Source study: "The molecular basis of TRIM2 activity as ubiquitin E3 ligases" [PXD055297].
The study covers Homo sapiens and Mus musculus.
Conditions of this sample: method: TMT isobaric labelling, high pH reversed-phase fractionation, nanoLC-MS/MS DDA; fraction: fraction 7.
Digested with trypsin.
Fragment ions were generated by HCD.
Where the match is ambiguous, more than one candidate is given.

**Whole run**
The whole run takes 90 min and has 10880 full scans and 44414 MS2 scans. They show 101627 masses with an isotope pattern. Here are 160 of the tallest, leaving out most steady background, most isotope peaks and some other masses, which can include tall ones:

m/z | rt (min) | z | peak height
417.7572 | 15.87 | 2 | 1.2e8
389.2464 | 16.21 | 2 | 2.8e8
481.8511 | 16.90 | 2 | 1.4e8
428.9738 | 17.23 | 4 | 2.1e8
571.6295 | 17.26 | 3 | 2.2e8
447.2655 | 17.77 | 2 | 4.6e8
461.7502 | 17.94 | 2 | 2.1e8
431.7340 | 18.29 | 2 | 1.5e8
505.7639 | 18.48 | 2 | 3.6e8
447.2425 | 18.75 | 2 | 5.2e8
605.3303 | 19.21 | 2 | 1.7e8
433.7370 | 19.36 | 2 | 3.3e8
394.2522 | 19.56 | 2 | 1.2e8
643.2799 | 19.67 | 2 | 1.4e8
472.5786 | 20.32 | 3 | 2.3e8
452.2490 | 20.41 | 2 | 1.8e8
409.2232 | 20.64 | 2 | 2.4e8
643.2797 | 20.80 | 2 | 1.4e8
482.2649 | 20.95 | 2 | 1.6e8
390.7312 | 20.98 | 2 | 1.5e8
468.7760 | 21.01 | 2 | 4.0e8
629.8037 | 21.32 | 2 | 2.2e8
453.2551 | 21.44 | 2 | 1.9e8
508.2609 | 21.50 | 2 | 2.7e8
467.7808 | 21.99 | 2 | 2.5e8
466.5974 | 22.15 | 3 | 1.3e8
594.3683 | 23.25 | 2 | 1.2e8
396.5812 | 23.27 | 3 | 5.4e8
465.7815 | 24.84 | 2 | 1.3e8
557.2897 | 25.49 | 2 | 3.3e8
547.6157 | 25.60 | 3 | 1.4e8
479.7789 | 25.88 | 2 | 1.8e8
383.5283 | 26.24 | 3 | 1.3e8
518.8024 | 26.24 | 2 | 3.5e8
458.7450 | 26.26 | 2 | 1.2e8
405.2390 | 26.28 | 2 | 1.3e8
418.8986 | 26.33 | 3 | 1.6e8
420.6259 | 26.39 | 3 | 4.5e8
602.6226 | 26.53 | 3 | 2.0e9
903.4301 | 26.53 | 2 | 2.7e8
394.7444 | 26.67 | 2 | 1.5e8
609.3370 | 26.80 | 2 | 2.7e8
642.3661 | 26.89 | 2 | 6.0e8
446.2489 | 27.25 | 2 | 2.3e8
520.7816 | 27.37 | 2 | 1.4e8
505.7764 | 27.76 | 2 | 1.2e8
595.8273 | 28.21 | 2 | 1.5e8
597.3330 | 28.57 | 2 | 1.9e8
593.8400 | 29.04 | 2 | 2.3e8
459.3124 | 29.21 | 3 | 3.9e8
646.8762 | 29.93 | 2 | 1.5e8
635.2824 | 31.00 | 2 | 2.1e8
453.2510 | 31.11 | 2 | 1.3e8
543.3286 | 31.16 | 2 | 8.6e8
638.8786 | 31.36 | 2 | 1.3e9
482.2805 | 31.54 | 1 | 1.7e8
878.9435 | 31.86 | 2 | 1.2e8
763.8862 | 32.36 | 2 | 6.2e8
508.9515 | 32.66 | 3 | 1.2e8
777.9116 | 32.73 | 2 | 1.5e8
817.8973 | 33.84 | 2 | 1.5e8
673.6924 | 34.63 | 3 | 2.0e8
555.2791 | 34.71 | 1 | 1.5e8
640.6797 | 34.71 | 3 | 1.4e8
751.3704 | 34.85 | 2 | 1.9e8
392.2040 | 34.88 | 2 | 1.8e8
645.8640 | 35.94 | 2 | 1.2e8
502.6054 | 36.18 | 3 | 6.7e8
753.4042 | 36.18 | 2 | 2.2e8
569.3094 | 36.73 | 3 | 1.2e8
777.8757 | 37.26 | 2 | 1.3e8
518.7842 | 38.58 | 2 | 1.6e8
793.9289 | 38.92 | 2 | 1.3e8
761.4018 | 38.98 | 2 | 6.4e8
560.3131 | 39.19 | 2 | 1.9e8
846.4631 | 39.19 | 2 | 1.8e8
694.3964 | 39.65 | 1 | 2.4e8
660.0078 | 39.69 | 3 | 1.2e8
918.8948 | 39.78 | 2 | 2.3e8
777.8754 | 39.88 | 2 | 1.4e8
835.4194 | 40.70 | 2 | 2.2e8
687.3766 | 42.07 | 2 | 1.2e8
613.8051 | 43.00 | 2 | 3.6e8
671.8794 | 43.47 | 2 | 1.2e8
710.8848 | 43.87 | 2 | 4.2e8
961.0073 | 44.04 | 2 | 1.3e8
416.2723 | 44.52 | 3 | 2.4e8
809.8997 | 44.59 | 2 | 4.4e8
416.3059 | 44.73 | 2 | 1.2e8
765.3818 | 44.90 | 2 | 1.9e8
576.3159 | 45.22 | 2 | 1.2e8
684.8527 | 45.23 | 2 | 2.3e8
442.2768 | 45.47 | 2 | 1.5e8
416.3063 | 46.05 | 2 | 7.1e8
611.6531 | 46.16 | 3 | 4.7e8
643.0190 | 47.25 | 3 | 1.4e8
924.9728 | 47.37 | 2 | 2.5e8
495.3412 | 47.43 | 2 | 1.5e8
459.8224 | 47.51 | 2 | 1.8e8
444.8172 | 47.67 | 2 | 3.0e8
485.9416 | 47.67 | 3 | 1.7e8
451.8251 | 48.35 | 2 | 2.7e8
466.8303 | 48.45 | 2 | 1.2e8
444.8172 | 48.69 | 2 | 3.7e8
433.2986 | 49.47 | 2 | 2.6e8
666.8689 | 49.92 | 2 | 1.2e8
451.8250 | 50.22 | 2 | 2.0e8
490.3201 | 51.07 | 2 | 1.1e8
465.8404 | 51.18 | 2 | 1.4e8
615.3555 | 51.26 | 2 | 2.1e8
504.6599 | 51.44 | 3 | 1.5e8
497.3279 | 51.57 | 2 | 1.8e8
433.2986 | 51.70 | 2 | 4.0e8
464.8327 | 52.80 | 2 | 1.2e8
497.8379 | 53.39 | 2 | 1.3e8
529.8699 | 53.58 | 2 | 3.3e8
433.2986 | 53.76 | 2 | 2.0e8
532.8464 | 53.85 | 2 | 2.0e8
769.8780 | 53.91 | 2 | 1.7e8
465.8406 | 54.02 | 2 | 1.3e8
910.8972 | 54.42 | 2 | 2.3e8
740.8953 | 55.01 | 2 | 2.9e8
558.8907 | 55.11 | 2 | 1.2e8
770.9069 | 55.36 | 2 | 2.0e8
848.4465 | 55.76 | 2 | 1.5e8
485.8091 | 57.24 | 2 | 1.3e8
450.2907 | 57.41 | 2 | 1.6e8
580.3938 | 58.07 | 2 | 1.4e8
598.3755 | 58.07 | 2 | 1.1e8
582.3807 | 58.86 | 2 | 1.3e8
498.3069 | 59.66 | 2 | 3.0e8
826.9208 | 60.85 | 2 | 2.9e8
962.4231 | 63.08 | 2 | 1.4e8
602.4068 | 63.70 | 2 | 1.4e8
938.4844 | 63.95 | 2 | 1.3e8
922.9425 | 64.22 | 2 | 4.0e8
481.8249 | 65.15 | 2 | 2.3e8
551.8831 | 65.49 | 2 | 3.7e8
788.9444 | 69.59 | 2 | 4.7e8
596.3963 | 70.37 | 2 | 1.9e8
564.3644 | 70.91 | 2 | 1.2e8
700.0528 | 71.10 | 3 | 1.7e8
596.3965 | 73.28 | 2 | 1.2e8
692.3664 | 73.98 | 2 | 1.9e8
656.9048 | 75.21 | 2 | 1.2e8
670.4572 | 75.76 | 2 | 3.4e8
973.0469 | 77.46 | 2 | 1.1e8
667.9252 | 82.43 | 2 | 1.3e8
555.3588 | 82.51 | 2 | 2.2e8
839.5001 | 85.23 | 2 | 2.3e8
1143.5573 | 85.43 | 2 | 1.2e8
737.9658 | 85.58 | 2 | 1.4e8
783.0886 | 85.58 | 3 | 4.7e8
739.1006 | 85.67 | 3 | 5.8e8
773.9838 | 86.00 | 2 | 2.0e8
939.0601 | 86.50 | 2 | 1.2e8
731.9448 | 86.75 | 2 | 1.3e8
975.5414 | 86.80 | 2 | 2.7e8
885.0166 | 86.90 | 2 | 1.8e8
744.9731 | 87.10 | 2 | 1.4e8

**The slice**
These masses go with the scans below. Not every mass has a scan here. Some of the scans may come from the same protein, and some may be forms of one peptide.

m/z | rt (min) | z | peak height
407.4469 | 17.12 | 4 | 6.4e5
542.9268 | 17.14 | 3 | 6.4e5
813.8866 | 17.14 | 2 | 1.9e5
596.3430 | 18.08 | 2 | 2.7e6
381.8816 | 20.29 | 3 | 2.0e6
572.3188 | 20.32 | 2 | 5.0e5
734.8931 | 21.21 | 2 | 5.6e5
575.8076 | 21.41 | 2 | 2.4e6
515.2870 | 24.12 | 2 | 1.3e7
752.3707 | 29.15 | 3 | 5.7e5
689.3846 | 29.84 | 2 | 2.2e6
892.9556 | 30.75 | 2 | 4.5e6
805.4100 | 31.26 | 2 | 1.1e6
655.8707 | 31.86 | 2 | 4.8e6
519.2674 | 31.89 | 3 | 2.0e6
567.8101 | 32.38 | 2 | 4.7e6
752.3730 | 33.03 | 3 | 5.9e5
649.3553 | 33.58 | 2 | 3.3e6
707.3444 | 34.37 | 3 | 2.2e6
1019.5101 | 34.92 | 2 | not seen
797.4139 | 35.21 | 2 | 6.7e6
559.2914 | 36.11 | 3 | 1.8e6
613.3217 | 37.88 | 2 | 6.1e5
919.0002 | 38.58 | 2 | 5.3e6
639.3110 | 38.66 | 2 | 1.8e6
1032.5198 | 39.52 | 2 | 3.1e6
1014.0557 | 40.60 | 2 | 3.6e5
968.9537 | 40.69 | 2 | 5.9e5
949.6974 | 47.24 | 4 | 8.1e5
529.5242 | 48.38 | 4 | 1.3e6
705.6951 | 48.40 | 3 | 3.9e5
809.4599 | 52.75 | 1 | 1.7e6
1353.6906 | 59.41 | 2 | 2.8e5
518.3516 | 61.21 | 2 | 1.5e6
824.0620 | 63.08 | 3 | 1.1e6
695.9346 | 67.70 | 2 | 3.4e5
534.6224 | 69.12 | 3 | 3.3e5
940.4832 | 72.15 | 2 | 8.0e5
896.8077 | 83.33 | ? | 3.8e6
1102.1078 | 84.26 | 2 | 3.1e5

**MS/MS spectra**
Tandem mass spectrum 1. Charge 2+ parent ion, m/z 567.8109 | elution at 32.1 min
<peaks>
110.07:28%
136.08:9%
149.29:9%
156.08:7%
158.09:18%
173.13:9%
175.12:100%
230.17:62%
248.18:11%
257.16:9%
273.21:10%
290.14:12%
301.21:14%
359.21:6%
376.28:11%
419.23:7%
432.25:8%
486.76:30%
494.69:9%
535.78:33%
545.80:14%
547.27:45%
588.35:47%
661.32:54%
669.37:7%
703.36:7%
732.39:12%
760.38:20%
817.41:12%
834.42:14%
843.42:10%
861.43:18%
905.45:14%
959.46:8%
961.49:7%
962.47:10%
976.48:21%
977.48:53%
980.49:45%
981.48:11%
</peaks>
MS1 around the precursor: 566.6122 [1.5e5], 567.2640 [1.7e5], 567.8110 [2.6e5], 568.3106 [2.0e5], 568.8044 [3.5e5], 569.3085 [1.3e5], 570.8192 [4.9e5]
Leading candidate: [+229.1629]-AMDNVTVR
Confidence: 0.99
Identified fragments: 158.09 y1-NH3, 175.12 y1, 230.17 intact tag, 257.16 y2-NH3, 273.21 a1, 301.21 b1, 432.25 b2, 547.27 b3, 588.35 y5, 661.32 b4, 732.39 a5, 760.38 b5, 834.42 y7, 843.42 b6-H2O, 861.43 b6

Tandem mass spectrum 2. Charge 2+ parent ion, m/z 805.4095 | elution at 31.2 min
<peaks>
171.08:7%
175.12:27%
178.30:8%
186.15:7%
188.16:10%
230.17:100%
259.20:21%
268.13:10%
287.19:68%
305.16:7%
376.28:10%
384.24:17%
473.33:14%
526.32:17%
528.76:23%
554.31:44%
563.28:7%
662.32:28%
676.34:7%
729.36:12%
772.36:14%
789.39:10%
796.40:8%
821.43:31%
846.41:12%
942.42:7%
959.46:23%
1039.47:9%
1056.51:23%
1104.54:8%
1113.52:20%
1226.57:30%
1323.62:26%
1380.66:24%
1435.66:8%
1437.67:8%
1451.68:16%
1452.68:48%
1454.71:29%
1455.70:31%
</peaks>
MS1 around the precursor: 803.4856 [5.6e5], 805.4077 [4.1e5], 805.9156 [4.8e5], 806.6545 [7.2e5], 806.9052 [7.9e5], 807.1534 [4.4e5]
Leading candidate: [+229.1629]-GPP[+15.9949]GPP[+15.9949]GP[+15.9949]P[+15.9949]GPSFR
Confidence: 0.90
Identified fragments: 171.08 internal P[+15.9949]G, 175.12 y1, 230.17 intact tag, 259.20 a1, 268.13 internal PP[+15.9949]G, 287.19 b1, 305.16 y2-NH3, 384.24 b2, 526.32 a4, 528.76 y10++, 554.31 b4, 563.28 y5, 662.32 y13++, 676.34 y6, 772.36 y7-NH3, 789.39 y7, 796.40 precursor-H2O++, 821.43 b7, 846.41 y8, 942.42 y9-NH3, 959.46 y9, 1039.47 y10-NH3, 1056.51 y10, 1104.54 b10, 1113.52 y11, 1226.57 y12, 1323.62 y13

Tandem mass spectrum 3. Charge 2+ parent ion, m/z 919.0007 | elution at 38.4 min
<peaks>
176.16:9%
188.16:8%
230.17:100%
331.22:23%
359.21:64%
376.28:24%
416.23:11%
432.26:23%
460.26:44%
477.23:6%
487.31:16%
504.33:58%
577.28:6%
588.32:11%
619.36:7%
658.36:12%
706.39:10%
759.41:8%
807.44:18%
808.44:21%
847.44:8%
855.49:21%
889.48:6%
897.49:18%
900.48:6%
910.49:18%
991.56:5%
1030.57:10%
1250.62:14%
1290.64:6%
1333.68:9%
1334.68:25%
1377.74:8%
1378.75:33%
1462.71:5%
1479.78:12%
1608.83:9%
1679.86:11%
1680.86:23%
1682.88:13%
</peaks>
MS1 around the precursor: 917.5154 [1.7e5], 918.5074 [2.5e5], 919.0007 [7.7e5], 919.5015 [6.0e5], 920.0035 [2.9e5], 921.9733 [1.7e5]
Leading candidate: [+229.1629]-ETPTTSAITSDQK[+229.1629]
Confidence: 0.99
Identified fragments: 230.17 intact tag, 331.22 a1, 359.21 b1, 376.28 y1, 432.26 a2, 460.26 b2, 487.31 y2-NH3, 504.33 y2, 619.36 y3, 658.36 b4, 706.39 y4, 759.41 b5, 807.44 y5, 910.49 precursor-NH3++, 991.56 y7, 1030.57 b8, 1333.68 b11, 1377.74 y11

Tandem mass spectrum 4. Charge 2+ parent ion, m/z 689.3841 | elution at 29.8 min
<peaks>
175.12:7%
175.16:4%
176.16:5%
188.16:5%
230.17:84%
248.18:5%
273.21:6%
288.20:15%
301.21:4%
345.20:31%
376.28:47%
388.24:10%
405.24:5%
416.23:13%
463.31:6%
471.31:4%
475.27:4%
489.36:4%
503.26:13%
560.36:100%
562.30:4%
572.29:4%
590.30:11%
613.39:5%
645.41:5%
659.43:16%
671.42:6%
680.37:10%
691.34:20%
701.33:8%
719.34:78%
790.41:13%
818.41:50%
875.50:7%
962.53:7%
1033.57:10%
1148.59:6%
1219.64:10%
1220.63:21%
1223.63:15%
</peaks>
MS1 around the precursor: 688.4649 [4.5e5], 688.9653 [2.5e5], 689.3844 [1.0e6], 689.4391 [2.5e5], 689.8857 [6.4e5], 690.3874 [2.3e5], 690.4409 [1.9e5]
Leading candidate: [+229.1629]-DASSEVPSK[+229.1629]
Confidence: 0.99
Identified fragments: 230.17 intact tag, 345.20 b1, 376.28 y1, 388.24 a2, 416.23 b2, 463.31 y2, 475.27 a3, 503.26 b3, 560.36 y3, 562.30 a4, 572.29 b4-H2O, 590.30 b4, 659.43 y4, 680.37 precursor-H2O++, 691.34 a5, 701.33 b5-H2O, 719.34 b5, 790.41 a6, 818.41 b6, 875.50 y6, 962.53 y7, 1033.57 y8

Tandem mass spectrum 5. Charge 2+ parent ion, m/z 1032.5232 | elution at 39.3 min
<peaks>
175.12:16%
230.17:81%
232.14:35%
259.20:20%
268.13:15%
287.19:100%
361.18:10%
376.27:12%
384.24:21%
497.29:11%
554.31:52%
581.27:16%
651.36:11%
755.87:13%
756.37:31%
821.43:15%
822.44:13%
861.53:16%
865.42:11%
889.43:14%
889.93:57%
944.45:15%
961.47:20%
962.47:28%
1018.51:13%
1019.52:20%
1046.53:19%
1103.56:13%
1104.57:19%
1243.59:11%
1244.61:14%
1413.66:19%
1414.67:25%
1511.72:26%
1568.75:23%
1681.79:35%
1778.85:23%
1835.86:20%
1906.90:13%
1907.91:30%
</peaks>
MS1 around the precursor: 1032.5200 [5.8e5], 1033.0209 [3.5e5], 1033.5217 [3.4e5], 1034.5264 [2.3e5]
Leading candidate: [+229.1629]-GPP[+15.9949]GPP[+15.9949]GPQGPP[+15.9949]GIGYEGR
Confidence: 0.70
Identified fragments: 175.12 y1, 230.17 intact tag, 232.14 y2, 259.20 a1, 268.13 internal PP[+15.9949]G, 287.19 b1, 361.18 y3, 384.24 b2, 497.29 b3, 554.31 b4, 581.27 y5, 651.36 b5, 755.87 y15++, 821.43 b7, 889.43 y18++, 944.45 y9-NH3, 961.47 y9, 1018.51 y10, 1046.53 b9, 1103.56 b10, 1243.59 y12, 1413.66 y14, 1414.67 y14 isotope

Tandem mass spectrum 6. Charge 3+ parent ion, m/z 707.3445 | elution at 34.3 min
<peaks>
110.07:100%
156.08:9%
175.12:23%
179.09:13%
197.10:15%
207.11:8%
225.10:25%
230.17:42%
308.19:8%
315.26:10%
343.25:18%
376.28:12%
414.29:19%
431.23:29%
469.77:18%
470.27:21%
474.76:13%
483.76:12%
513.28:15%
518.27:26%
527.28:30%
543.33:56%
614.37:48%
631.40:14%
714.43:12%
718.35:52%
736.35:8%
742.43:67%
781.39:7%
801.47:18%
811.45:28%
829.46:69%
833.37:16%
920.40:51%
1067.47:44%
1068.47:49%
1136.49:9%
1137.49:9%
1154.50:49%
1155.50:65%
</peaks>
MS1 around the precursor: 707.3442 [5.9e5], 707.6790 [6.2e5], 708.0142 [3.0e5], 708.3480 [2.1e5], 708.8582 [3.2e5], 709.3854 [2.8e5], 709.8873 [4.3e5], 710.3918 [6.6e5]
Leading candidate: [+229.1629]-LAEAQSHSFSDSAEAGQR
Confidence: 0.99
Identified fragments: 110.07 imm(H), 175.12 y1, 197.10 internal SH-CO, 225.10 internal SH, 230.17 intact tag, 315.26 a1, 343.25 b1, 414.29 b2, 431.23 y4, 474.76 b7-H2O++, 483.76 b7++, 518.27 b8-H2O++, 527.28 b8++, 543.33 b3, 614.37 b4, 714.43 a5, 718.35 y7, 736.35 b12-H2O++, 742.43 b5, 801.47 a6, 811.45 b6-H2O, 829.46 b6, 833.37 y8, 920.40 y9, 1067.47 y10, 1068.47 y10 isotope, 1136.49 y11-H2O, 1137.49 y11-H2O isotope, 1154.50 y11, 1155.50 y11 isotope

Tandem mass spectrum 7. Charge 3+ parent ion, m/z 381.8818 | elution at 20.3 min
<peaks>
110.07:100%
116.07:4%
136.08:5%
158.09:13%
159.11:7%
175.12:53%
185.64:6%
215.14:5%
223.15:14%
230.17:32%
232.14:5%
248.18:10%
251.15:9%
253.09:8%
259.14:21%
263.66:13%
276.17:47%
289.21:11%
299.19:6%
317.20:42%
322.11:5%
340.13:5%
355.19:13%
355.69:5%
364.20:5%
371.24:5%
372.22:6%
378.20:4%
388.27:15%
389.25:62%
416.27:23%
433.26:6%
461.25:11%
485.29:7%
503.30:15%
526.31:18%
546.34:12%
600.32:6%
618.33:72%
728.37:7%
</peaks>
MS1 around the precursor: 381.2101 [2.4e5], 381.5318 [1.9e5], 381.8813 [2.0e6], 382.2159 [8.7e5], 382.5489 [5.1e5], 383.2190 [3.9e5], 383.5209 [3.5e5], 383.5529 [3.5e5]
Leading candidate: [+229.1629]-SVSDHITR
Confidence: 0.99
Identified fragments: 110.07 imm(H), 158.09 y1-NH3, 175.12 y1, 215.14 internal IT, 223.15 internal HI-CO, 230.17 intact tag, 251.15 internal HI, 253.09 internal DH, 259.14 y2-NH3, 263.66 y4++, 276.17 y2, 289.21 a1, 317.20 b1, 322.11 internal SDH-H2O, 340.13 internal SDH, 371.24 y3-H2O, 372.22 y3-NH3, 378.20 b5++, 388.27 a2, 389.25 y3, 416.27 b2, 485.29 b3-H2O, 503.30 b3, 526.31 y4, 600.32 b4-H2O, 618.33 b4, 728.37 y6

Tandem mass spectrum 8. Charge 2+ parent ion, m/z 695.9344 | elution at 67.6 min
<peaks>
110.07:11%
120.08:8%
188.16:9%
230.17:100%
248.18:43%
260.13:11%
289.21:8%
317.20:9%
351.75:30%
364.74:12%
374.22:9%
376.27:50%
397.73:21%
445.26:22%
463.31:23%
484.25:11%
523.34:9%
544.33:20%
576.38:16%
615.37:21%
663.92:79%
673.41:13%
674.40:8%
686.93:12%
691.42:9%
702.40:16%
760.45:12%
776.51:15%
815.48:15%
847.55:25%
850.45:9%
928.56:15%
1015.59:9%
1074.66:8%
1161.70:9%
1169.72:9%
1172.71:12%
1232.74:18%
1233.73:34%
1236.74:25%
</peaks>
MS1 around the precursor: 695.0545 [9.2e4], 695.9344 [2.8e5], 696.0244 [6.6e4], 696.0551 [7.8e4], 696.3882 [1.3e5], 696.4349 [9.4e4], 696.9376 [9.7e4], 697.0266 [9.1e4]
Leading candidate: [+229.1629]-SGAVASLLSK[+229.1629]
Confidence: 0.99
Identified fragments: 230.17 intact tag, 289.21 a1, 317.20 b1, 374.22 b2, 376.27 y1, 445.26 b3, 463.31 y2, 544.33 b4, 615.37 b5, 674.40 a6, 686.93 precursor-H2O++, 702.40 b6, 776.51 y5, 815.48 b7, 847.55 y6, 928.56 b8, 1015.59 b9, 1074.66 y9

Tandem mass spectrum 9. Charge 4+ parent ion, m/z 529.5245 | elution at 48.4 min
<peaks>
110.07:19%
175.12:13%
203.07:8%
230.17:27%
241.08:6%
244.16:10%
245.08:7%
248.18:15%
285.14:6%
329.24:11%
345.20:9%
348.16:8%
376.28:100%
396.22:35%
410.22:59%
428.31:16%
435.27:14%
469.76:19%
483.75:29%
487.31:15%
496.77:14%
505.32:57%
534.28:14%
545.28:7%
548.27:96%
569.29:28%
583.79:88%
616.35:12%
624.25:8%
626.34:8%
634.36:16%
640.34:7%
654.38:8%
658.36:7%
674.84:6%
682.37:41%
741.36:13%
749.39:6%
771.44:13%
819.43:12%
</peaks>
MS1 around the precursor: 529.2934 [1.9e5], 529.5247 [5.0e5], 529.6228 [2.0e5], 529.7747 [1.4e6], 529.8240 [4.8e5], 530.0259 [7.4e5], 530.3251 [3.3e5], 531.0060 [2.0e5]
Leading candidate: [+229.1629]-DSHLHFEAISDEEK[+229.1629]
Confidence: 0.99
Identified fragments: 110.07 imm(H), 203.07 internal SD, 230.17 intact tag, 244.16 y2-H2O++, 245.08 internal DE, 285.14 internal HF, 345.20 b1, 348.16 internal FEA, 376.28 y1, 410.22 b5++, 483.75 b6++, 487.31 y2-H2O, 505.32 y2, 548.27 b7++, 569.29 b3, 583.79 b8++, 616.35 y3-H2O, 634.36 y3, 640.34 b9++, 654.38 a4, 674.84 b10-H2O++, 682.37 b4, 741.36 b11++, 749.39 y4, 819.43 b5

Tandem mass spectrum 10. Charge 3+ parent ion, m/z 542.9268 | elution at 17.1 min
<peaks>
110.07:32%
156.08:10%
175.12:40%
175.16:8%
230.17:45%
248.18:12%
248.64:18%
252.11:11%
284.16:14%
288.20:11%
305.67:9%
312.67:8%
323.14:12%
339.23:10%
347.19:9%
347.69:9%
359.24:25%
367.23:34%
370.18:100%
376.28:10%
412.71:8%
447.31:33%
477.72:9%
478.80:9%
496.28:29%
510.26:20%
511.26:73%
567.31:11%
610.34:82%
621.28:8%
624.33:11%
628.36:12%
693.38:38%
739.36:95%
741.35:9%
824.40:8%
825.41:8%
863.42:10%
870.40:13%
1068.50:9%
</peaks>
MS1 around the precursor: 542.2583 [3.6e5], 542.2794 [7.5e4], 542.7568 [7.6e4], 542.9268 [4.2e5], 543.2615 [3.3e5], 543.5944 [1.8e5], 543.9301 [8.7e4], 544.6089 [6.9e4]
Leading candidate: [+229.1629]-HEAGDMM[+15.9949]GGHAIR
Confidence: 0.90
Alternative assignments: [+229.1629]-HEAGDM[+15.9949]MGGHAIR (0.05)
These differ only in where the modification sits.
Identified fragments (top candidate): 110.07 imm(H), 175.12 y1, 230.17 intact tag, 248.64 b2++, 252.11 internal GGH, 284.16 b3++, 288.20 y2, 305.67 y6++, 312.67 b4++, 323.14 internal GGHA, 339.23 a1, 359.24 y3, 367.23 b1, 370.18 b5++, 567.31 b3, 610.34 y6, 624.33 b4, 693.38 y7-CH4SO, 739.36 b5, 870.40 b6

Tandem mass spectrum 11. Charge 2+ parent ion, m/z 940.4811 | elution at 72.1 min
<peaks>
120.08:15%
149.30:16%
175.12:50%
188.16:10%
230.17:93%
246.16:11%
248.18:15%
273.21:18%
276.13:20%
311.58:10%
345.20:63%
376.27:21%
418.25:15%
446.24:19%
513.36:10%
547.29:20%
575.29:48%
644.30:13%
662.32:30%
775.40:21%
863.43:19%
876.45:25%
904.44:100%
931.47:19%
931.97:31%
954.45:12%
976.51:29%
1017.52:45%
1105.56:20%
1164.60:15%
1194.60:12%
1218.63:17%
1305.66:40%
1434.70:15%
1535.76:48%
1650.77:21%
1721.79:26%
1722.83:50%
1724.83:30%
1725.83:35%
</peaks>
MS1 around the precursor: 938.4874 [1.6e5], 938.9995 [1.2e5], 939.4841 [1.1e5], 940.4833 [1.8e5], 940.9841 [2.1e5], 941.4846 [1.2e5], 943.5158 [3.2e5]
Leading candidate: [+229.1629]-DTESLEIFQNEVAR
Confidence: 0.99
Identified fragments: 120.08 imm(F), 175.12 y1, 230.17 intact tag, 246.16 y2, 276.13 internal FQ, 345.20 b1, 418.25 a2, 446.24 b2, 547.29 a3, 575.29 b3, 644.30 b4-H2O, 662.32 b4, 775.40 b5, 863.43 y7, 904.44 b6, 931.47 precursor-H2O++, 931.97 precursor-NH3++, 976.51 y8, 1017.52 b7, 1105.56 y9, 1164.60 b8, 1218.63 y10, 1305.66 y11, 1434.70 y12, 1535.76 b11

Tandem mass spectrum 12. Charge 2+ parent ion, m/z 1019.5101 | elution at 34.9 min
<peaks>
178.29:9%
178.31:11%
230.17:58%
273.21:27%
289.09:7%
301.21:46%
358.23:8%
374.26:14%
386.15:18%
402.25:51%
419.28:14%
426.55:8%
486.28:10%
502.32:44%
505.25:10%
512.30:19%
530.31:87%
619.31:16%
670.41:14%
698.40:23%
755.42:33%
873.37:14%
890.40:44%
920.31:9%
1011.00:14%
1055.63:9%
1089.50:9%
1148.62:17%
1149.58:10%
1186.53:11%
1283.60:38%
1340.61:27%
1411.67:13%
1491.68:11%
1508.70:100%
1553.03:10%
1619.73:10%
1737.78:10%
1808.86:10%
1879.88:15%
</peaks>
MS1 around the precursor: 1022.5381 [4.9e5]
Leading candidate: [+229.1629]-ATQPAGPPAQPC[+57.0215]QLC[+57.0215]GR
Confidence: 0.99
Identified fragments: 230.17 intact tag, 273.21 a1, 301.21 b1, 374.26 a2, 386.15 internal QPC[+57.0215], 402.25 b2, 502.32 a3, 505.25 y4, 512.30 b3-H2O, 530.31 b3, 670.41 a5, 698.40 b5, 755.42 b6, 873.37 y7-NH3, 890.40 y7, 1011.00 precursor-NH3++, 1089.50 y9, 1148.62 b10, 1186.53 y10, 1283.60 y11, 1340.61 y12, 1411.67 y13, 1491.68 y14-NH3, 1508.70 y14, 1619.73 y15-NH3, 1737.78 y16

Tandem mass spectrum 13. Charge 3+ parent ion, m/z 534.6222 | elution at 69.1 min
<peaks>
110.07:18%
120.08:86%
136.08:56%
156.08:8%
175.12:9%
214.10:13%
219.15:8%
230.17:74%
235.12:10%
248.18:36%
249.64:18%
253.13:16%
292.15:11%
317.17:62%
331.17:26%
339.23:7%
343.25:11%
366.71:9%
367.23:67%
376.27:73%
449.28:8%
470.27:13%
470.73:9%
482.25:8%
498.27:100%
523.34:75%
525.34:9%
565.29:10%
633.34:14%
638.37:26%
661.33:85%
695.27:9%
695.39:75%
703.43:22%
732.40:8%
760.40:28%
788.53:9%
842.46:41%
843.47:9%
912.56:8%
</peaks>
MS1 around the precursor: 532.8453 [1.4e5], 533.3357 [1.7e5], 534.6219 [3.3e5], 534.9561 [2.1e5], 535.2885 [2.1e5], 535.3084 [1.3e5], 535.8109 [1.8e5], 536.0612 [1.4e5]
Leading candidate: [+229.1629]-HMYVFGDFK[+229.1629]
Confidence: 0.99
Identified fragments: 110.07 imm(H), 120.08 imm(F), 136.08 imm(Y), 230.17 intact tag, 249.64 b2++, 331.17 b3++, 339.23 a1, 367.23 b1, 376.27 y1, 470.27 a2, 498.27 b2, 523.34 y2, 633.34 a3, 638.37 y3, 661.33 b3, 695.39 y4, 732.40 a4, 760.40 b4, 842.46 y5

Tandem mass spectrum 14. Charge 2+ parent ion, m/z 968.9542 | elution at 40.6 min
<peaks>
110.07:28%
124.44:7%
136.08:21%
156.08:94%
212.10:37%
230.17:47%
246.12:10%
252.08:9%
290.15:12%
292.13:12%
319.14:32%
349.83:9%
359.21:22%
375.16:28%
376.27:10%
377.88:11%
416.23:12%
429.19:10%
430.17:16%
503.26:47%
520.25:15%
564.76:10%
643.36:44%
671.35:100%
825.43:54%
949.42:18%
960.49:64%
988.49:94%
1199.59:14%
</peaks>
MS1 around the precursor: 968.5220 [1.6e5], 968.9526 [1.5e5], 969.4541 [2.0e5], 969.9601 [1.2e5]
Leading candidate: [+229.1629]-EGSPAPGYPNYQQYH
Confidence: 0.99
Identified fragments: 110.07 imm(H), 136.08 imm(Y), 156.08 y1, 212.10 internal PN, 230.17 intact tag, 292.13 internal YQ, 319.14 y2, 359.21 b1, 375.16 internal YPN, 416.23 b2, 429.19 y3-H2O, 430.17 y3-NH3, 503.26 b3, 643.36 a5, 671.35 b5, 825.43 b7, 949.42 y7, 960.49 a8, 988.49 b8, 1199.59 b10

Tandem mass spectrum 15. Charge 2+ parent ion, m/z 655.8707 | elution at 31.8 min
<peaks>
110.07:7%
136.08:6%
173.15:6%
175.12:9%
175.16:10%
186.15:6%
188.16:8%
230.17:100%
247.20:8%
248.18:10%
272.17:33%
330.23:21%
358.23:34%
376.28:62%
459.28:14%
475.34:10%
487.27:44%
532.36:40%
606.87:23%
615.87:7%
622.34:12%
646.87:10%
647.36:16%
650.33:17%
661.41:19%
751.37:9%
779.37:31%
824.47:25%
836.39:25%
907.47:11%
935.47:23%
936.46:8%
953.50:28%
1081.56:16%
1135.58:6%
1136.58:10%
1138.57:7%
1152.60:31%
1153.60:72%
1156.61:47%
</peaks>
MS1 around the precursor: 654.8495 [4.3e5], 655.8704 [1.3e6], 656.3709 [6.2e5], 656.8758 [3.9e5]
Leading candidate: [+229.1629]-QEYEGVK[+229.1629]
Confidence: 0.99
Identified fragments: 136.08 imm(Y), 230.17 intact tag, 330.23 a1, 358.23 b1, 376.28 y1, 459.28 a2, 475.34 y2, 487.27 b2, 532.36 y3, 622.34 a3, 646.87 precursor-H2O++, 647.36 precursor-NH3++, 650.33 b3, 661.41 y4, 779.37 b4, 824.47 y5, 836.39 b5, 907.47 a6, 935.47 b6

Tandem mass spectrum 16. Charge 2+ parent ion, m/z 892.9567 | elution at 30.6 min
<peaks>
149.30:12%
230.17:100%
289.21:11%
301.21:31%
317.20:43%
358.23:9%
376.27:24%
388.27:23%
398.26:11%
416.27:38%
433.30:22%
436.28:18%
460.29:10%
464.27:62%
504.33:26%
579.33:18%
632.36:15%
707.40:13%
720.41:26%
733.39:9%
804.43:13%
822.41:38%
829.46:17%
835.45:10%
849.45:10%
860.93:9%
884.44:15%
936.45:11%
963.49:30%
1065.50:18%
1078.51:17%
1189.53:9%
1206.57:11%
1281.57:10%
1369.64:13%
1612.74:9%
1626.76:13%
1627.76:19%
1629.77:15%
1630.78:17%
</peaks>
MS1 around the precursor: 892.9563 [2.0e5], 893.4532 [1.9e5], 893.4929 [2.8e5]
Leading candidate: [+229.1629]-SVYQDNESEAGK[+229.1629]
Confidence: 0.99
Identified fragments: 230.17 intact tag, 289.21 a1, 317.20 b1, 376.27 y1, 388.27 a2, 398.26 b2-H2O, 416.27 b2, 433.30 y2, 504.33 y3, 579.33 b3, 707.40 b4, 720.41 y5, 822.41 b5, 849.45 y6, 884.44 precursor-NH3++, 936.45 b6, 963.49 y7, 1065.50 b7, 1078.51 y8, 1206.57 y9, 1281.57 b9, 1369.64 y10

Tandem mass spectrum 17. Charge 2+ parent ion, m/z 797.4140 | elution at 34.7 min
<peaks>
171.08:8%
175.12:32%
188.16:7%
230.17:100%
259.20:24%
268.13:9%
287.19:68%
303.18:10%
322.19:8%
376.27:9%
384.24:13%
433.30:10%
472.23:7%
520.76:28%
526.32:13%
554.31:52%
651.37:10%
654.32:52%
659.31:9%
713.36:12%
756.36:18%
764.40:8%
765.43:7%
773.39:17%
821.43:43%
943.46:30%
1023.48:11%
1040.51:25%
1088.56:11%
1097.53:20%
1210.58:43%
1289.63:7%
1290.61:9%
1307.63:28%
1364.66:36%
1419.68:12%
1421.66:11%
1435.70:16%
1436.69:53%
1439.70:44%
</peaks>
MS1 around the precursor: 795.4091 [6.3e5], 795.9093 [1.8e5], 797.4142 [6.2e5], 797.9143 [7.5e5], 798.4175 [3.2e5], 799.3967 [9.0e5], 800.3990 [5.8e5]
Against scan 2, this peptide measures about 15.99 Da lighter. Shared peaks include scan 2's b1, b2, b4, b7 and y1. Shifted by that mass, divided by the ion's charge: scan 2's b10 to 1088.56, y7 to 773.39, y9 to 943.46, y10 to 1040.51, y10++ to 520.76.
Leading candidate: [+229.1629]-GPP[+15.9949]GPP[+15.9949]GPP[+15.9949]GPSFR
Confidence: 0.70
Identified fragments: 171.08 internal P[+15.9949]G, 175.12 y1, 230.17 intact tag, 259.20 a1, 268.13 internal PP[+15.9949]G, 287.19 b1, 322.19 y2, 384.24 b2, 472.23 y9++, 520.76 y10++, 526.32 a4, 554.31 b4, 651.37 b5, 654.32 y13++, 659.31 y6-NH3, 756.36 y7-NH3, 773.39 y7, 821.43 b7, 943.46 y9, 1023.48 y10-NH3, 1040.51 y10, 1088.56 b10, 1097.53 y11, 1210.58 y12, 1289.63 y13-H2O, 1290.61 y13-NH3, 1307.63 y13

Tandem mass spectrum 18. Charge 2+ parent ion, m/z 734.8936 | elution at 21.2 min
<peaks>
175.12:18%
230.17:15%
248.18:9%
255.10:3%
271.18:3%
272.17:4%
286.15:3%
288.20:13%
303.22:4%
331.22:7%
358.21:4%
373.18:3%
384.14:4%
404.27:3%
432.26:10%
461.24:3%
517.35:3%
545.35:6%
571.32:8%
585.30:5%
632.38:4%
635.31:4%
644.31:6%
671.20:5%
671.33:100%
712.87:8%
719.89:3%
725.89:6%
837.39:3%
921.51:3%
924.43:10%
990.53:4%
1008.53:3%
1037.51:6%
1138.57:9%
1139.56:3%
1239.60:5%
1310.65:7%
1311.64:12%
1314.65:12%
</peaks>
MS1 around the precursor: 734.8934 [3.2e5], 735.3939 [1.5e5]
Leading candidate: [+229.1629]-TTISTTSSASQR
Confidence: 0.99
Identified fragments: 175.12 y1, 230.17 intact tag, 286.15 y2-NH3, 303.22 a1, 331.22 b1, 373.18 y3-NH3, 404.27 a2, 432.26 b2, 461.24 y4, 517.35 a3, 545.35 b3, 632.38 b4, 635.31 y6, 725.89 precursor-H2O++, 837.39 y8, 921.51 b7, 924.43 y9, 990.53 b8-H2O, 1008.53 b8, 1037.51 y10, 1138.57 y11

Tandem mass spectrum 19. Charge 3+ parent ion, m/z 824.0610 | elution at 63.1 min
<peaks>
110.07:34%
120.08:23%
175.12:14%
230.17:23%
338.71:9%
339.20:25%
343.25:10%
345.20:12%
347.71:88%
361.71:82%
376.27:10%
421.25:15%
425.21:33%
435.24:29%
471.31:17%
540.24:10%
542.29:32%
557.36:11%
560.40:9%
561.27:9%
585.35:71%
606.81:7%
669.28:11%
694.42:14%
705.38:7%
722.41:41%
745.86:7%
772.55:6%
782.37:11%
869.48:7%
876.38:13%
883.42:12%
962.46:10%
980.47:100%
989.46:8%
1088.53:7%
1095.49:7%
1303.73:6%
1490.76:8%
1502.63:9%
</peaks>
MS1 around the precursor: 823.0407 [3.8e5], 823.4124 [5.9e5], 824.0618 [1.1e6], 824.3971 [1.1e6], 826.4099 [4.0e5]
Leading candidate: [+229.1629]-IQNHFVDEYDPTIEDSYR
Confidence: 0.99
Identified fragments: 110.07 imm(H), 120.08 imm(F), 175.12 y1, 230.17 intact tag, 343.25 b1, 361.71 b4++, 425.21 y3, 435.24 b5++, 471.31 b2, 540.24 y4, 542.29 b7++, 557.36 a3, 585.35 b3, 606.81 b8++, 669.28 y5, 694.42 a4, 705.38 b4-NH3, 722.41 b4, 745.86 b10++, 782.37 y6, 869.48 b5, 883.42 y7, 962.46 y8-H2O, 980.47 y8, 1095.49 y9, 1502.63 y12

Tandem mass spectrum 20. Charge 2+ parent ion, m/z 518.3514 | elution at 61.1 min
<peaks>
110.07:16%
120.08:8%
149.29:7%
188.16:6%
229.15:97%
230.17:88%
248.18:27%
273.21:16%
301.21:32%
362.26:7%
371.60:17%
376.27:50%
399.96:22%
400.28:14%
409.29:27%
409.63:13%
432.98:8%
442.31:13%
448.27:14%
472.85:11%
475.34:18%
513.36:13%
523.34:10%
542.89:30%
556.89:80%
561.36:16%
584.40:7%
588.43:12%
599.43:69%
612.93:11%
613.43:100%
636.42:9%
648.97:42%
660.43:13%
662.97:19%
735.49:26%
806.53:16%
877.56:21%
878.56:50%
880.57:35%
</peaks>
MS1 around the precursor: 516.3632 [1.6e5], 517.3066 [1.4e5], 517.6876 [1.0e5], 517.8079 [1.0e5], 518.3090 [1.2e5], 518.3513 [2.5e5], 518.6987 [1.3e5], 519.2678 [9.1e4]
Leading candidate: none found

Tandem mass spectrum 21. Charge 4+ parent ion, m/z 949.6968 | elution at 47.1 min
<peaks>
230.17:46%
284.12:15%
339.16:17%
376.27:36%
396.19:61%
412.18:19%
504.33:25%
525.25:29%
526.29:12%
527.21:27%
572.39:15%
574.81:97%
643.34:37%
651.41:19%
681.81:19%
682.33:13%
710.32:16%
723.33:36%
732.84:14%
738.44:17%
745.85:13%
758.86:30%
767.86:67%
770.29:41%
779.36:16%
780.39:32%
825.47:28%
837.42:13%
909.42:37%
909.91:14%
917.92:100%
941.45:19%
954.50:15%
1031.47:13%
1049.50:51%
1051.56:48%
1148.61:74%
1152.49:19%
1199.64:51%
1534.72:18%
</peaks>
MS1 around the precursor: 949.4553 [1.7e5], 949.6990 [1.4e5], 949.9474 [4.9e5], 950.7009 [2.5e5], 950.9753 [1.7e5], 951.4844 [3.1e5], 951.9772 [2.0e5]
Leading candidate: [+229.1629]-EFHHGPDPTDTAPGEQDQDVASSPPESSFQK[+229.1629]
Confidence: 0.99
Identified fragments: 230.17 intact tag, 284.12 internal PGE, 376.27 y1, 412.18 internal PGEQ, 504.33 y2, 525.25 b7++, 526.29 y7++, 527.21 internal PGEQD, 574.81 y8++, 643.34 b3, 651.41 y3, 681.81 b10++, 723.33 b11-H2O++, 738.44 y4, 758.86 b12-H2O++, 767.86 b12++, 780.39 b4, 825.47 y5, 837.42 b5, 909.42 b15++, 954.50 y6, 1049.50 b7, 1051.56 y7, 1148.61 y8, 1152.49 b19++, 1534.72 b12

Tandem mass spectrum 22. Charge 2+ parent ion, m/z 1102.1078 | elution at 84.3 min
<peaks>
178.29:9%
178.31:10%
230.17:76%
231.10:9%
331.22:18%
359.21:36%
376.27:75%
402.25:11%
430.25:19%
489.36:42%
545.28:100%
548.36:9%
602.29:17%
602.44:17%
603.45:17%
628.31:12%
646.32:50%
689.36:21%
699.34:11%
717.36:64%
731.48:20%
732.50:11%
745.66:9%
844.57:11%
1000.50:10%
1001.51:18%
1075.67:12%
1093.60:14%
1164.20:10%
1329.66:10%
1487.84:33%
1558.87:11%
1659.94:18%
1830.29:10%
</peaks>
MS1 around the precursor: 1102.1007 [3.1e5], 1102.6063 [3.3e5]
Leading candidate: [+229.1629]-EADTAPSVETEIEILK[+229.1629]
Confidence: 0.99
Identified fragments: 230.17 intact tag, 231.10 internal ET, 331.22 a1, 359.21 b1, 376.27 y1, 402.25 a2, 430.25 b2, 489.36 y2, 545.28 b3, 602.44 y3, 628.31 b4-H2O, 646.32 b4, 689.36 a5, 717.36 b5, 731.48 y4, 844.57 y5, 1000.50 b8, 1093.60 precursor-NH3++

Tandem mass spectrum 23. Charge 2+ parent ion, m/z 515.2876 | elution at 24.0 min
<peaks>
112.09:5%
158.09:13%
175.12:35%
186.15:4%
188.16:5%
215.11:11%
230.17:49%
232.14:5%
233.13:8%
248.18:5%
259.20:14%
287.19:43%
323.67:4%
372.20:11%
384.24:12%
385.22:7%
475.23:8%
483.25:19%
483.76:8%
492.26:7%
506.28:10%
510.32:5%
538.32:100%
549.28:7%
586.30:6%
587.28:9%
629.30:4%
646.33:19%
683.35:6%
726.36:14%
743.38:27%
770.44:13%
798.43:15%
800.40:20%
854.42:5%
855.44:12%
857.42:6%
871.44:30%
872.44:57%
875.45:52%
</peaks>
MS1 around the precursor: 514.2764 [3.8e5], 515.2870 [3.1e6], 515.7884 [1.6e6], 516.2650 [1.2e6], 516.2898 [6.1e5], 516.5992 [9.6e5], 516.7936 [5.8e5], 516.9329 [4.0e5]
Leading candidate: [+229.1629]-GPPGPYGR
Confidence: 0.99
Identified fragments: 112.09 imm(R-NH3), 158.09 y1-NH3, 175.12 y1, 215.11 y2-NH3, 230.17 intact tag, 232.14 y2, 259.20 a1, 287.19 b1, 323.67 y6++, 372.20 y7++, 384.24 b2, 475.23 y4-NH3, 492.26 y4, 506.28 precursor-H2O++, 510.32 a4, 538.32 b4, 549.28 y5, 629.30 y6-NH3, 646.33 y6, 726.36 y7-NH3, 743.38 y7, 770.44 a6, 798.43 b6

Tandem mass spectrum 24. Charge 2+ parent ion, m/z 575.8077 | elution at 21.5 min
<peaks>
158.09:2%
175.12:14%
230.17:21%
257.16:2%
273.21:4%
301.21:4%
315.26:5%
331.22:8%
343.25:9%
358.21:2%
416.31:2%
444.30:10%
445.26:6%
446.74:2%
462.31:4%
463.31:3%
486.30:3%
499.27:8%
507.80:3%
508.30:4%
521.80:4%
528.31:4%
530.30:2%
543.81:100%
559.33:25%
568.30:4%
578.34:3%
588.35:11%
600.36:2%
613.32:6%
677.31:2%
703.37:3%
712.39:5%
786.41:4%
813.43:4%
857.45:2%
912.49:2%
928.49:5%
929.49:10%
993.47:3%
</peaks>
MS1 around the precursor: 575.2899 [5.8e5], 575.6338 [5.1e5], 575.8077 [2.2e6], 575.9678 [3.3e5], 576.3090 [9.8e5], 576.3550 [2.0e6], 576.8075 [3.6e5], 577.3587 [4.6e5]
Compared with scan 1, this peptide measures about 15.99 Da heavier. Recurring here: scan 1's b1, y1 and y5. Shifted by that mass: that scan's b4 to 677.31.
Leading candidate: [+229.1629]-AM[+15.9949]DNVTVR
Confidence: 0.90
Identified fragments: 158.09 y1-NH3, 175.12 y1, 230.17 intact tag, 257.16 y2-NH3, 273.21 a1, 301.21 b1, 358.21 y3-NH3, 499.27 b3-CH4SO, 543.81 precursor-CH4SO++, 588.35 y5, 613.32 b4-CH4SO, 677.31 b4, 703.37 y6, 712.39 b5-CH4SO, 786.41 y7-CH4SO, 813.43 b6-CH4SO

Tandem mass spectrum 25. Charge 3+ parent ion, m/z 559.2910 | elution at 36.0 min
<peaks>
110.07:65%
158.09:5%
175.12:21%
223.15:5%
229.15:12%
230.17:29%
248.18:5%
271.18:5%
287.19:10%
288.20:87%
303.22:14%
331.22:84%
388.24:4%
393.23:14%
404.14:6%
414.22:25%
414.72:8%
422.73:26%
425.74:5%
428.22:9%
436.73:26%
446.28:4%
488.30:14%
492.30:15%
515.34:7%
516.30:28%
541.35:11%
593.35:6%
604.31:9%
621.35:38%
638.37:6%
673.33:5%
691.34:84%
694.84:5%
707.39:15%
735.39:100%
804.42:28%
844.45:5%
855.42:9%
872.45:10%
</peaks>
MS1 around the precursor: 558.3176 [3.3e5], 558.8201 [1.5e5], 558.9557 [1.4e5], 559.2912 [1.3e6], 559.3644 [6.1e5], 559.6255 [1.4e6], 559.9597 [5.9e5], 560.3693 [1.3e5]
Leading candidate: [+229.1629]-YVENHISSNDLR
Confidence: 0.99
Identified fragments: 110.07 imm(H), 158.09 y1-NH3, 175.12 y1, 230.17 intact tag, 271.18 y2-NH3, 288.20 y2, 393.23 b1, 404.14 internal SSND, 428.22 b5-NH3++, 436.73 b5++, 492.30 b2, 593.35 a3, 604.31 y5, 621.35 b3, 673.33 y6-H2O, 691.34 y6, 694.84 b10++, 707.39 a4, 735.39 b4, 804.42 y7, 844.45 a5, 855.42 b5-NH3, 872.45 b5

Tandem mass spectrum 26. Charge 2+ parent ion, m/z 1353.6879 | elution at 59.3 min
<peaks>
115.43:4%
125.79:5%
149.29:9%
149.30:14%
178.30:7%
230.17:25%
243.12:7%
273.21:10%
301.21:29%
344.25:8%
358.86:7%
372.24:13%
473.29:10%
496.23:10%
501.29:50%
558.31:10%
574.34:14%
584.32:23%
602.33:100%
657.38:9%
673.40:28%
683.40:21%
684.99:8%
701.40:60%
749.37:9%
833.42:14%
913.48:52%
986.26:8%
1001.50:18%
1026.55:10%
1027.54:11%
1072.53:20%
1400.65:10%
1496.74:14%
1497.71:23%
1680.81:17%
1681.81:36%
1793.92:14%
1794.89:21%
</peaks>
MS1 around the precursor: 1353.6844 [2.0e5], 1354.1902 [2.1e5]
Leading candidate: [+229.1629]-AAETVPDLPSPPTEAPAPASNTSTR
Confidence: 0.90
Identified fragments: 230.17 intact tag, 273.21 a1, 301.21 b1, 344.25 a2, 372.24 b2, 473.29 a3, 501.29 b3, 574.34 a4, 584.32 b4-H2O, 602.33 b4, 673.40 a5, 683.40 b5-H2O, 701.40 b5, 833.42 y8, 913.48 b7, 1001.50 y10, 1026.55 b8, 1072.53 y11, 1496.74 y15, 1680.81 y17, 1793.92 y18

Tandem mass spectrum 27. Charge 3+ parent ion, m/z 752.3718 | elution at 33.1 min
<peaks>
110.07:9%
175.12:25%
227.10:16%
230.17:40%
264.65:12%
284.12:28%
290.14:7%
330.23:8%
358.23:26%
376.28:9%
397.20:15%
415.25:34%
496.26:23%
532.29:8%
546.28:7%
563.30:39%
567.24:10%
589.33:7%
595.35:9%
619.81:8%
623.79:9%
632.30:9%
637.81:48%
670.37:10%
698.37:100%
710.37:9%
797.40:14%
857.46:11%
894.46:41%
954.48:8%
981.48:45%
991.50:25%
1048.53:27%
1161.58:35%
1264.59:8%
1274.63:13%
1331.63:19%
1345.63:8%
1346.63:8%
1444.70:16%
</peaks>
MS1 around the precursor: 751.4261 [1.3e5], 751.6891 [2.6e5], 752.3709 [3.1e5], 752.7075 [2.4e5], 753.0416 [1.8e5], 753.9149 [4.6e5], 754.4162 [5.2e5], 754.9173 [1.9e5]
Leading candidate: [+229.1629]-QGP[+15.9949]P[+15.9949]GP[+15.9949]P[+15.9949]GP[+15.9949]P[+15.9949]GPPSFPGPHR
Confidence: 0.75
Identified fragments: 110.07 imm(H), 175.12 y1, 227.10 internal P[+15.9949]P[+15.9949], 230.17 intact tag, 284.12 internal GP[+15.9949]P[+15.9949], 330.23 a1, 358.23 b1, 415.25 b2, 496.26 y9++, 546.28 y5-NH3, 563.30 y5, 567.24 internal P[+15.9949]P[+15.9949]GP[+15.9949]P[+15.9949]G, 637.81 y12++, 670.37 a5, 698.37 b5, 710.37 y6, 797.40 y7, 894.46 y8, 981.48 b8, 991.50 y9, 1048.53 y10, 1161.58 y11, 1264.59 b11, 1274.63 y12, 1331.63 y13, 1444.70 y14

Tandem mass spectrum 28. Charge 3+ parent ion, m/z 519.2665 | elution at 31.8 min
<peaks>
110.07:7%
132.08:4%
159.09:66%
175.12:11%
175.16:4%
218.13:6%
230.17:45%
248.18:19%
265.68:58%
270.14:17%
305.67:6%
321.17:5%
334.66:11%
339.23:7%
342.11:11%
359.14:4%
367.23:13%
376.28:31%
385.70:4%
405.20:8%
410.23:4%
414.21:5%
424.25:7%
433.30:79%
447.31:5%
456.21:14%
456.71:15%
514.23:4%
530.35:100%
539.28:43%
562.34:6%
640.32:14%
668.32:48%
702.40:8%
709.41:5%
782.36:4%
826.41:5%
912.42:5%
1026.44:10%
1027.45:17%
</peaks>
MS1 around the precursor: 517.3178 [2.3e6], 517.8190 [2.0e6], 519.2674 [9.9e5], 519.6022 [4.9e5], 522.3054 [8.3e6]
Leading candidate: [+229.1629]-HGDEWGDPGK[+229.1629]
Confidence: 0.99
Identified fragments: 110.07 imm(H), 159.09 imm(W), 230.17 intact tag, 265.68 y3++, 270.14 b3++, 334.66 b4++, 339.23 a1, 359.14 internal WGD, 367.23 b1, 376.28 y1, 424.25 b2, 433.30 y2, 456.21 b6++, 456.71 b6++ isotope, 530.35 y3, 539.28 b3, 640.32 a4, 668.32 b4, 702.40 y5, 1026.44 b7

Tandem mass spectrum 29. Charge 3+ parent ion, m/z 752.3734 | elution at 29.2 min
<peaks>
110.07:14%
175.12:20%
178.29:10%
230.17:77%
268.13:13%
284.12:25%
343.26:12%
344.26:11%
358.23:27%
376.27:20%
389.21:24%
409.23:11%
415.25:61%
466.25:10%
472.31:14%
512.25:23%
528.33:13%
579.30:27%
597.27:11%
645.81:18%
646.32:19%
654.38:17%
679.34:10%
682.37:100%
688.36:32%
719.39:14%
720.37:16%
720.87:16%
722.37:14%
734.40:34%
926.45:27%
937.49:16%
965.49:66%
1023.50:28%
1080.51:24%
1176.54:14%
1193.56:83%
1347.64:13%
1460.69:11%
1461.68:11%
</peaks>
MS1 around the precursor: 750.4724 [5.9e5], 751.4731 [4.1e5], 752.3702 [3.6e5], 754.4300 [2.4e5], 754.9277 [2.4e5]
Leading candidate: [+229.1629]-QGPP[+15.9949]GP[+15.9949]P[+15.9949]GPP[+15.9949]GPP[+15.9949]SFP[+15.9949]GPHR
Confidence: 0.70
Identified fragments: 110.07 imm(H), 175.12 y1, 230.17 intact tag, 268.13 internal GPP[+15.9949], 284.12 internal P[+15.9949]GP[+15.9949], 358.23 b1, 409.23 y3, 415.25 b2, 466.25 y4, 512.25 y9++, 579.30 y5, 645.81 y12++, 682.37 b5, 926.45 y8, 937.49 a8, 965.49 b8, 1023.50 y9, 1080.51 y10, 1176.54 y11-NH3, 1193.56 y11, 1347.64 y13, 1460.69 y14, 1461.68 y14 isotope

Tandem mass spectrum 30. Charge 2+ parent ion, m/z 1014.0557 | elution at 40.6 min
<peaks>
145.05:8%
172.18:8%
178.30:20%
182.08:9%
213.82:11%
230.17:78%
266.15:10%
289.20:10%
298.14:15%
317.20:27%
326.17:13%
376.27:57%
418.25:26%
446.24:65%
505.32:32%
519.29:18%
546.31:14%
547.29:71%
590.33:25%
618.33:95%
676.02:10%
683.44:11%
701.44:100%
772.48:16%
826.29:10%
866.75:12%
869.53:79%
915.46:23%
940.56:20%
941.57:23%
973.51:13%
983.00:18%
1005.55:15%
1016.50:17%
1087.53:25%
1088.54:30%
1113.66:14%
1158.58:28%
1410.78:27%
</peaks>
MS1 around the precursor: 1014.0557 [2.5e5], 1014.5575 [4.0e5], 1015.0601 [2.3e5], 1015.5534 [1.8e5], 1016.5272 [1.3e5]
Leading candidate: [+229.1629]-SETAPAETAAPAPVEK[+229.1629]
Confidence: 0.99
Identified fragments: 230.17 intact tag, 266.15 internal PAP, 289.20 a1, 298.14 internal PAE, 317.20 b1, 326.17 internal PVE, 376.27 y1, 418.25 a2, 446.24 b2, 505.32 y2, 519.29 a3, 547.29 b3, 590.33 a4, 618.33 b4, 701.44 y4, 772.48 y5, 869.53 y6, 915.46 b7, 940.56 y7, 1005.55 precursor-NH3++, 1016.50 b8, 1087.53 b9, 1088.54 b9 isotope, 1158.58 b10

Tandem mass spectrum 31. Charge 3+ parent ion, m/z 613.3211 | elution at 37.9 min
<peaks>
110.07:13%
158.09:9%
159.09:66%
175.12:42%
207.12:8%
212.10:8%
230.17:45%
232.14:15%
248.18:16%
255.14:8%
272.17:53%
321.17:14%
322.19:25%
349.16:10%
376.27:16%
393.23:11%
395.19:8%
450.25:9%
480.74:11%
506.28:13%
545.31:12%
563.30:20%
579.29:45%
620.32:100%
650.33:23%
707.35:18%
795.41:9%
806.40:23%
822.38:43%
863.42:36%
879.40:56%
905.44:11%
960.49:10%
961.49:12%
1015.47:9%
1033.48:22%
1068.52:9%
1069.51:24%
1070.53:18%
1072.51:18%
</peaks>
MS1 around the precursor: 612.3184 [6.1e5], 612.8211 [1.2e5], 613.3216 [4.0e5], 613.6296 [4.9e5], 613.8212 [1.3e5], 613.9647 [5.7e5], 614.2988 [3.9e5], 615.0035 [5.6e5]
Leading candidate: unassigned
Part of the spectrum fits: [+229.1629]-YGEAGDGPGWGGPHPR [z=3] - 175.12 y1, 272.17 y2, 450.25 b2, 506.28 y4, 563.30 y5, 579.29 b3, 620.32 y6, 650.33 b4, 806.40 y7, 822.38 b6, 863.42 y8, 879.40 b7, 960.49 y9, 1033.48 b9

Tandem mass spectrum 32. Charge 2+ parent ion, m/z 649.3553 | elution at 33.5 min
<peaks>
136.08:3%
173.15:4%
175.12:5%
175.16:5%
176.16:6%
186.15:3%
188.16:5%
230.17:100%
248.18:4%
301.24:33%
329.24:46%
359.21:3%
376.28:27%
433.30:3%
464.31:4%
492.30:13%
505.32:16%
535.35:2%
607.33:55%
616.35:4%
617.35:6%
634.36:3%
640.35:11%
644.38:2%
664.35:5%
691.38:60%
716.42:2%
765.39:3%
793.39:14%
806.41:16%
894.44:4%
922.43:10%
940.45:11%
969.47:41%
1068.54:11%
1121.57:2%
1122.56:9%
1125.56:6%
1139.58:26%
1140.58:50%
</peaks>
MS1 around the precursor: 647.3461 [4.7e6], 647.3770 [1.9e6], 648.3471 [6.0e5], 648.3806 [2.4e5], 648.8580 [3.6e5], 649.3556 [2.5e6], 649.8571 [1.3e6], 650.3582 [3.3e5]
Leading candidate: [+229.1629]-VYDGEEK[+229.1629]
Confidence: 0.99
Identified fragments: 136.08 imm(Y), 230.17 intact tag, 301.24 a1, 329.24 b1, 376.28 y1, 464.31 a2, 492.30 b2, 505.32 y2, 607.33 b3, 616.35 y3-H2O, 634.36 y3, 640.35 precursor-H2O++, 664.35 b4, 691.38 y4, 765.39 a5, 793.39 b5, 806.41 y5, 894.44 a6, 922.43 b6, 969.47 y6

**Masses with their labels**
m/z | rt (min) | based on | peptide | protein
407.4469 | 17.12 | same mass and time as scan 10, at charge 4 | [+229.1629]-HEAGDMM[+15.9949]GGHAIR (site uncertain) | Ctsb
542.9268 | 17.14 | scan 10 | [+229.1629]-HEAGDMM[+15.9949]GGHAIR (site uncertain) | Ctsb
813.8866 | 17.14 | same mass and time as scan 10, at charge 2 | [+229.1629]-HEAGDMM[+15.9949]GGHAIR (site uncertain) | Ctsb
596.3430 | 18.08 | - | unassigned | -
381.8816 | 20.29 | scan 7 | [+229.1629]-SVSDHITR | Smc5
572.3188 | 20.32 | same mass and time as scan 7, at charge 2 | [+229.1629]-SVSDHITR | Smc5
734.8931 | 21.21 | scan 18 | [+229.1629]-TTISTTSSASQR | Adgrl2
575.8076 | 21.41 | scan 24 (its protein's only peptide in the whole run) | [+229.1629]-AM[+15.9949]DNVTVR | Ntm (or a close relative) (rests on one peptide)
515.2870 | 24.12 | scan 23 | [+229.1629]-GPPGPYGR | Col18a1
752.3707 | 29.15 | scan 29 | [+229.1629]-QGPP[+15.9949]GP[+15.9949]P[+15.9949]GPP[+15.9949]GPP[+15.9949]SFP[+15.9949]GPHR (uncertain) | Col18a1, if the peptide is right
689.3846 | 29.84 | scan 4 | [+229.1629]-DASSEVPSK[+229.1629] | Smc5
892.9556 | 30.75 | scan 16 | [+229.1629]-SVYQDNESEAGK[+229.1629] | Adgrl2
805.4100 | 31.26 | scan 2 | [+229.1629]-GPP[+15.9949]GPP[+15.9949]GP[+15.9949]P[+15.9949]GPSFR | Col18a1
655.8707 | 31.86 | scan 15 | [+229.1629]-QEYEGVK[+229.1629] | Smc5
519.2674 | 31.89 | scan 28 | [+229.1629]-HGDEWGDPGK[+229.1629] | Unk
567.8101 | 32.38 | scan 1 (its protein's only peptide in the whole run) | [+229.1629]-AMDNVTVR | Ntm (or a close relative) (rests on one peptide)
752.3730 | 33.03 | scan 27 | [+229.1629]-QGP[+15.9949]P[+15.9949]GP[+15.9949]P[+15.9949]GP[+15.9949]P[+15.9949]GPPSFPGPHR (uncertain) | Col18a1, if the peptide is right
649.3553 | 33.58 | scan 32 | [+229.1629]-VYDGEEK[+229.1629] | Vps36
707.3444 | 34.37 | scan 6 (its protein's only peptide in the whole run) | [+229.1629]-LAEAQSHSFSDSAEAGQR | Zmat3 (rests on one peptide)
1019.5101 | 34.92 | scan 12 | [+229.1629]-ATQPAGPPAQPC[+57.0215]QLC[+57.0215]GR | Znf428
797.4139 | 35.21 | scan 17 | [+229.1629]-GPP[+15.9949]GPP[+15.9949]GPP[+15.9949]GPSFR (uncertain) | Col18a1, if the peptide is right
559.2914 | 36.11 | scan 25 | [+229.1629]-YVENHISSNDLR | Smc5
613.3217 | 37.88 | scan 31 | unassigned | -
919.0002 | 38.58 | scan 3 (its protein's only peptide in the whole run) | [+229.1629]-ETPTTSAITSDQK[+229.1629] | Fam234b (rests on one peptide)
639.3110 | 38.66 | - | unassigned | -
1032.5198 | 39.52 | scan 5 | [+229.1629]-GPP[+15.9949]GPP[+15.9949]GPQGPP[+15.9949]GIGYEGR (uncertain) | Col18a1, if the peptide is right
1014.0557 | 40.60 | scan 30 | [+229.1629]-SETAPAETAAPAPVEK[+229.1629] | H1-5
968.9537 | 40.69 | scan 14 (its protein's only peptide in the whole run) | [+229.1629]-EGSPAPGYPNYQQYH | Timm17b (rests on one peptide)
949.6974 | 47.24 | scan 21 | [+229.1629]-EFHHGPDPTDTAPGEQDQDVASSPPESSFQK[+229.1629] | Erp44
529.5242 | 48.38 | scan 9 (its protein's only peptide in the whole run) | [+229.1629]-DSHLHFEAISDEEK[+229.1629] | Prim2 (rests on one peptide)
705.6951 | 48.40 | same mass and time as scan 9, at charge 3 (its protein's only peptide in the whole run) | [+229.1629]-DSHLHFEAISDEEK[+229.1629] | Prim2 (rests on one peptide)
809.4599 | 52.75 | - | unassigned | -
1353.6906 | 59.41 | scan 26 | [+229.1629]-AAETVPDLPSPPTEAPAPASNTSTR | Tom1l2
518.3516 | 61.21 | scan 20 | unassigned | -
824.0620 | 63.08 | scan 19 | [+229.1629]-IQNHFVDEYDPTIEDSYR | Kras (or a close relative)
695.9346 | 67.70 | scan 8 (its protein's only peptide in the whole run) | [+229.1629]-SGAVASLLSK[+229.1629] | Cxxc5 (rests on one peptide)
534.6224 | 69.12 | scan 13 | [+229.1629]-HMYVFGDFK[+229.1629] | Erp44
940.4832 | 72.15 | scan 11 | [+229.1629]-DTESLEIFQNEVAR | Erp44
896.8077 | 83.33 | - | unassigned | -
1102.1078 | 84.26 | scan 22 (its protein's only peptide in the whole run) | [+229.1629]-EADTAPSVETEIEILK[+229.1629] | Chek2 (rests on one peptide)

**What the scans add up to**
- Scans 2 and 23: 2 peptides of Collagen alpha-1(XVIII) chain (Col18a1, P39061). These scans cover residues 885-898 and 1227-1234 of its 1774 residues. Scans 5, 17, 27 and 29 may belong here too.
- Scans 4, 7, 15 and 25: 4 peptides of Structural maintenance of chromosomes protein 5 (Smc5, Q8CG46). These scans cover residues 23-31, 280-286, 437-444 and 499-510 of its 1101 residues.
- Scans 11, 13 and 21: 3 peptides of Endoplasmic reticulum resident protein 44 (Erp44, Q9D1Q6). These scans cover residues 272-285, 328-336 and 359-389 of its 406 residues.
- Scans 16 and 18: 2 peptides of Adhesion G protein-coupled receptor L2 (Adgrl2, Q8JZZ7). These scans cover residues 330-341 and 420-431 of its 1487 residues.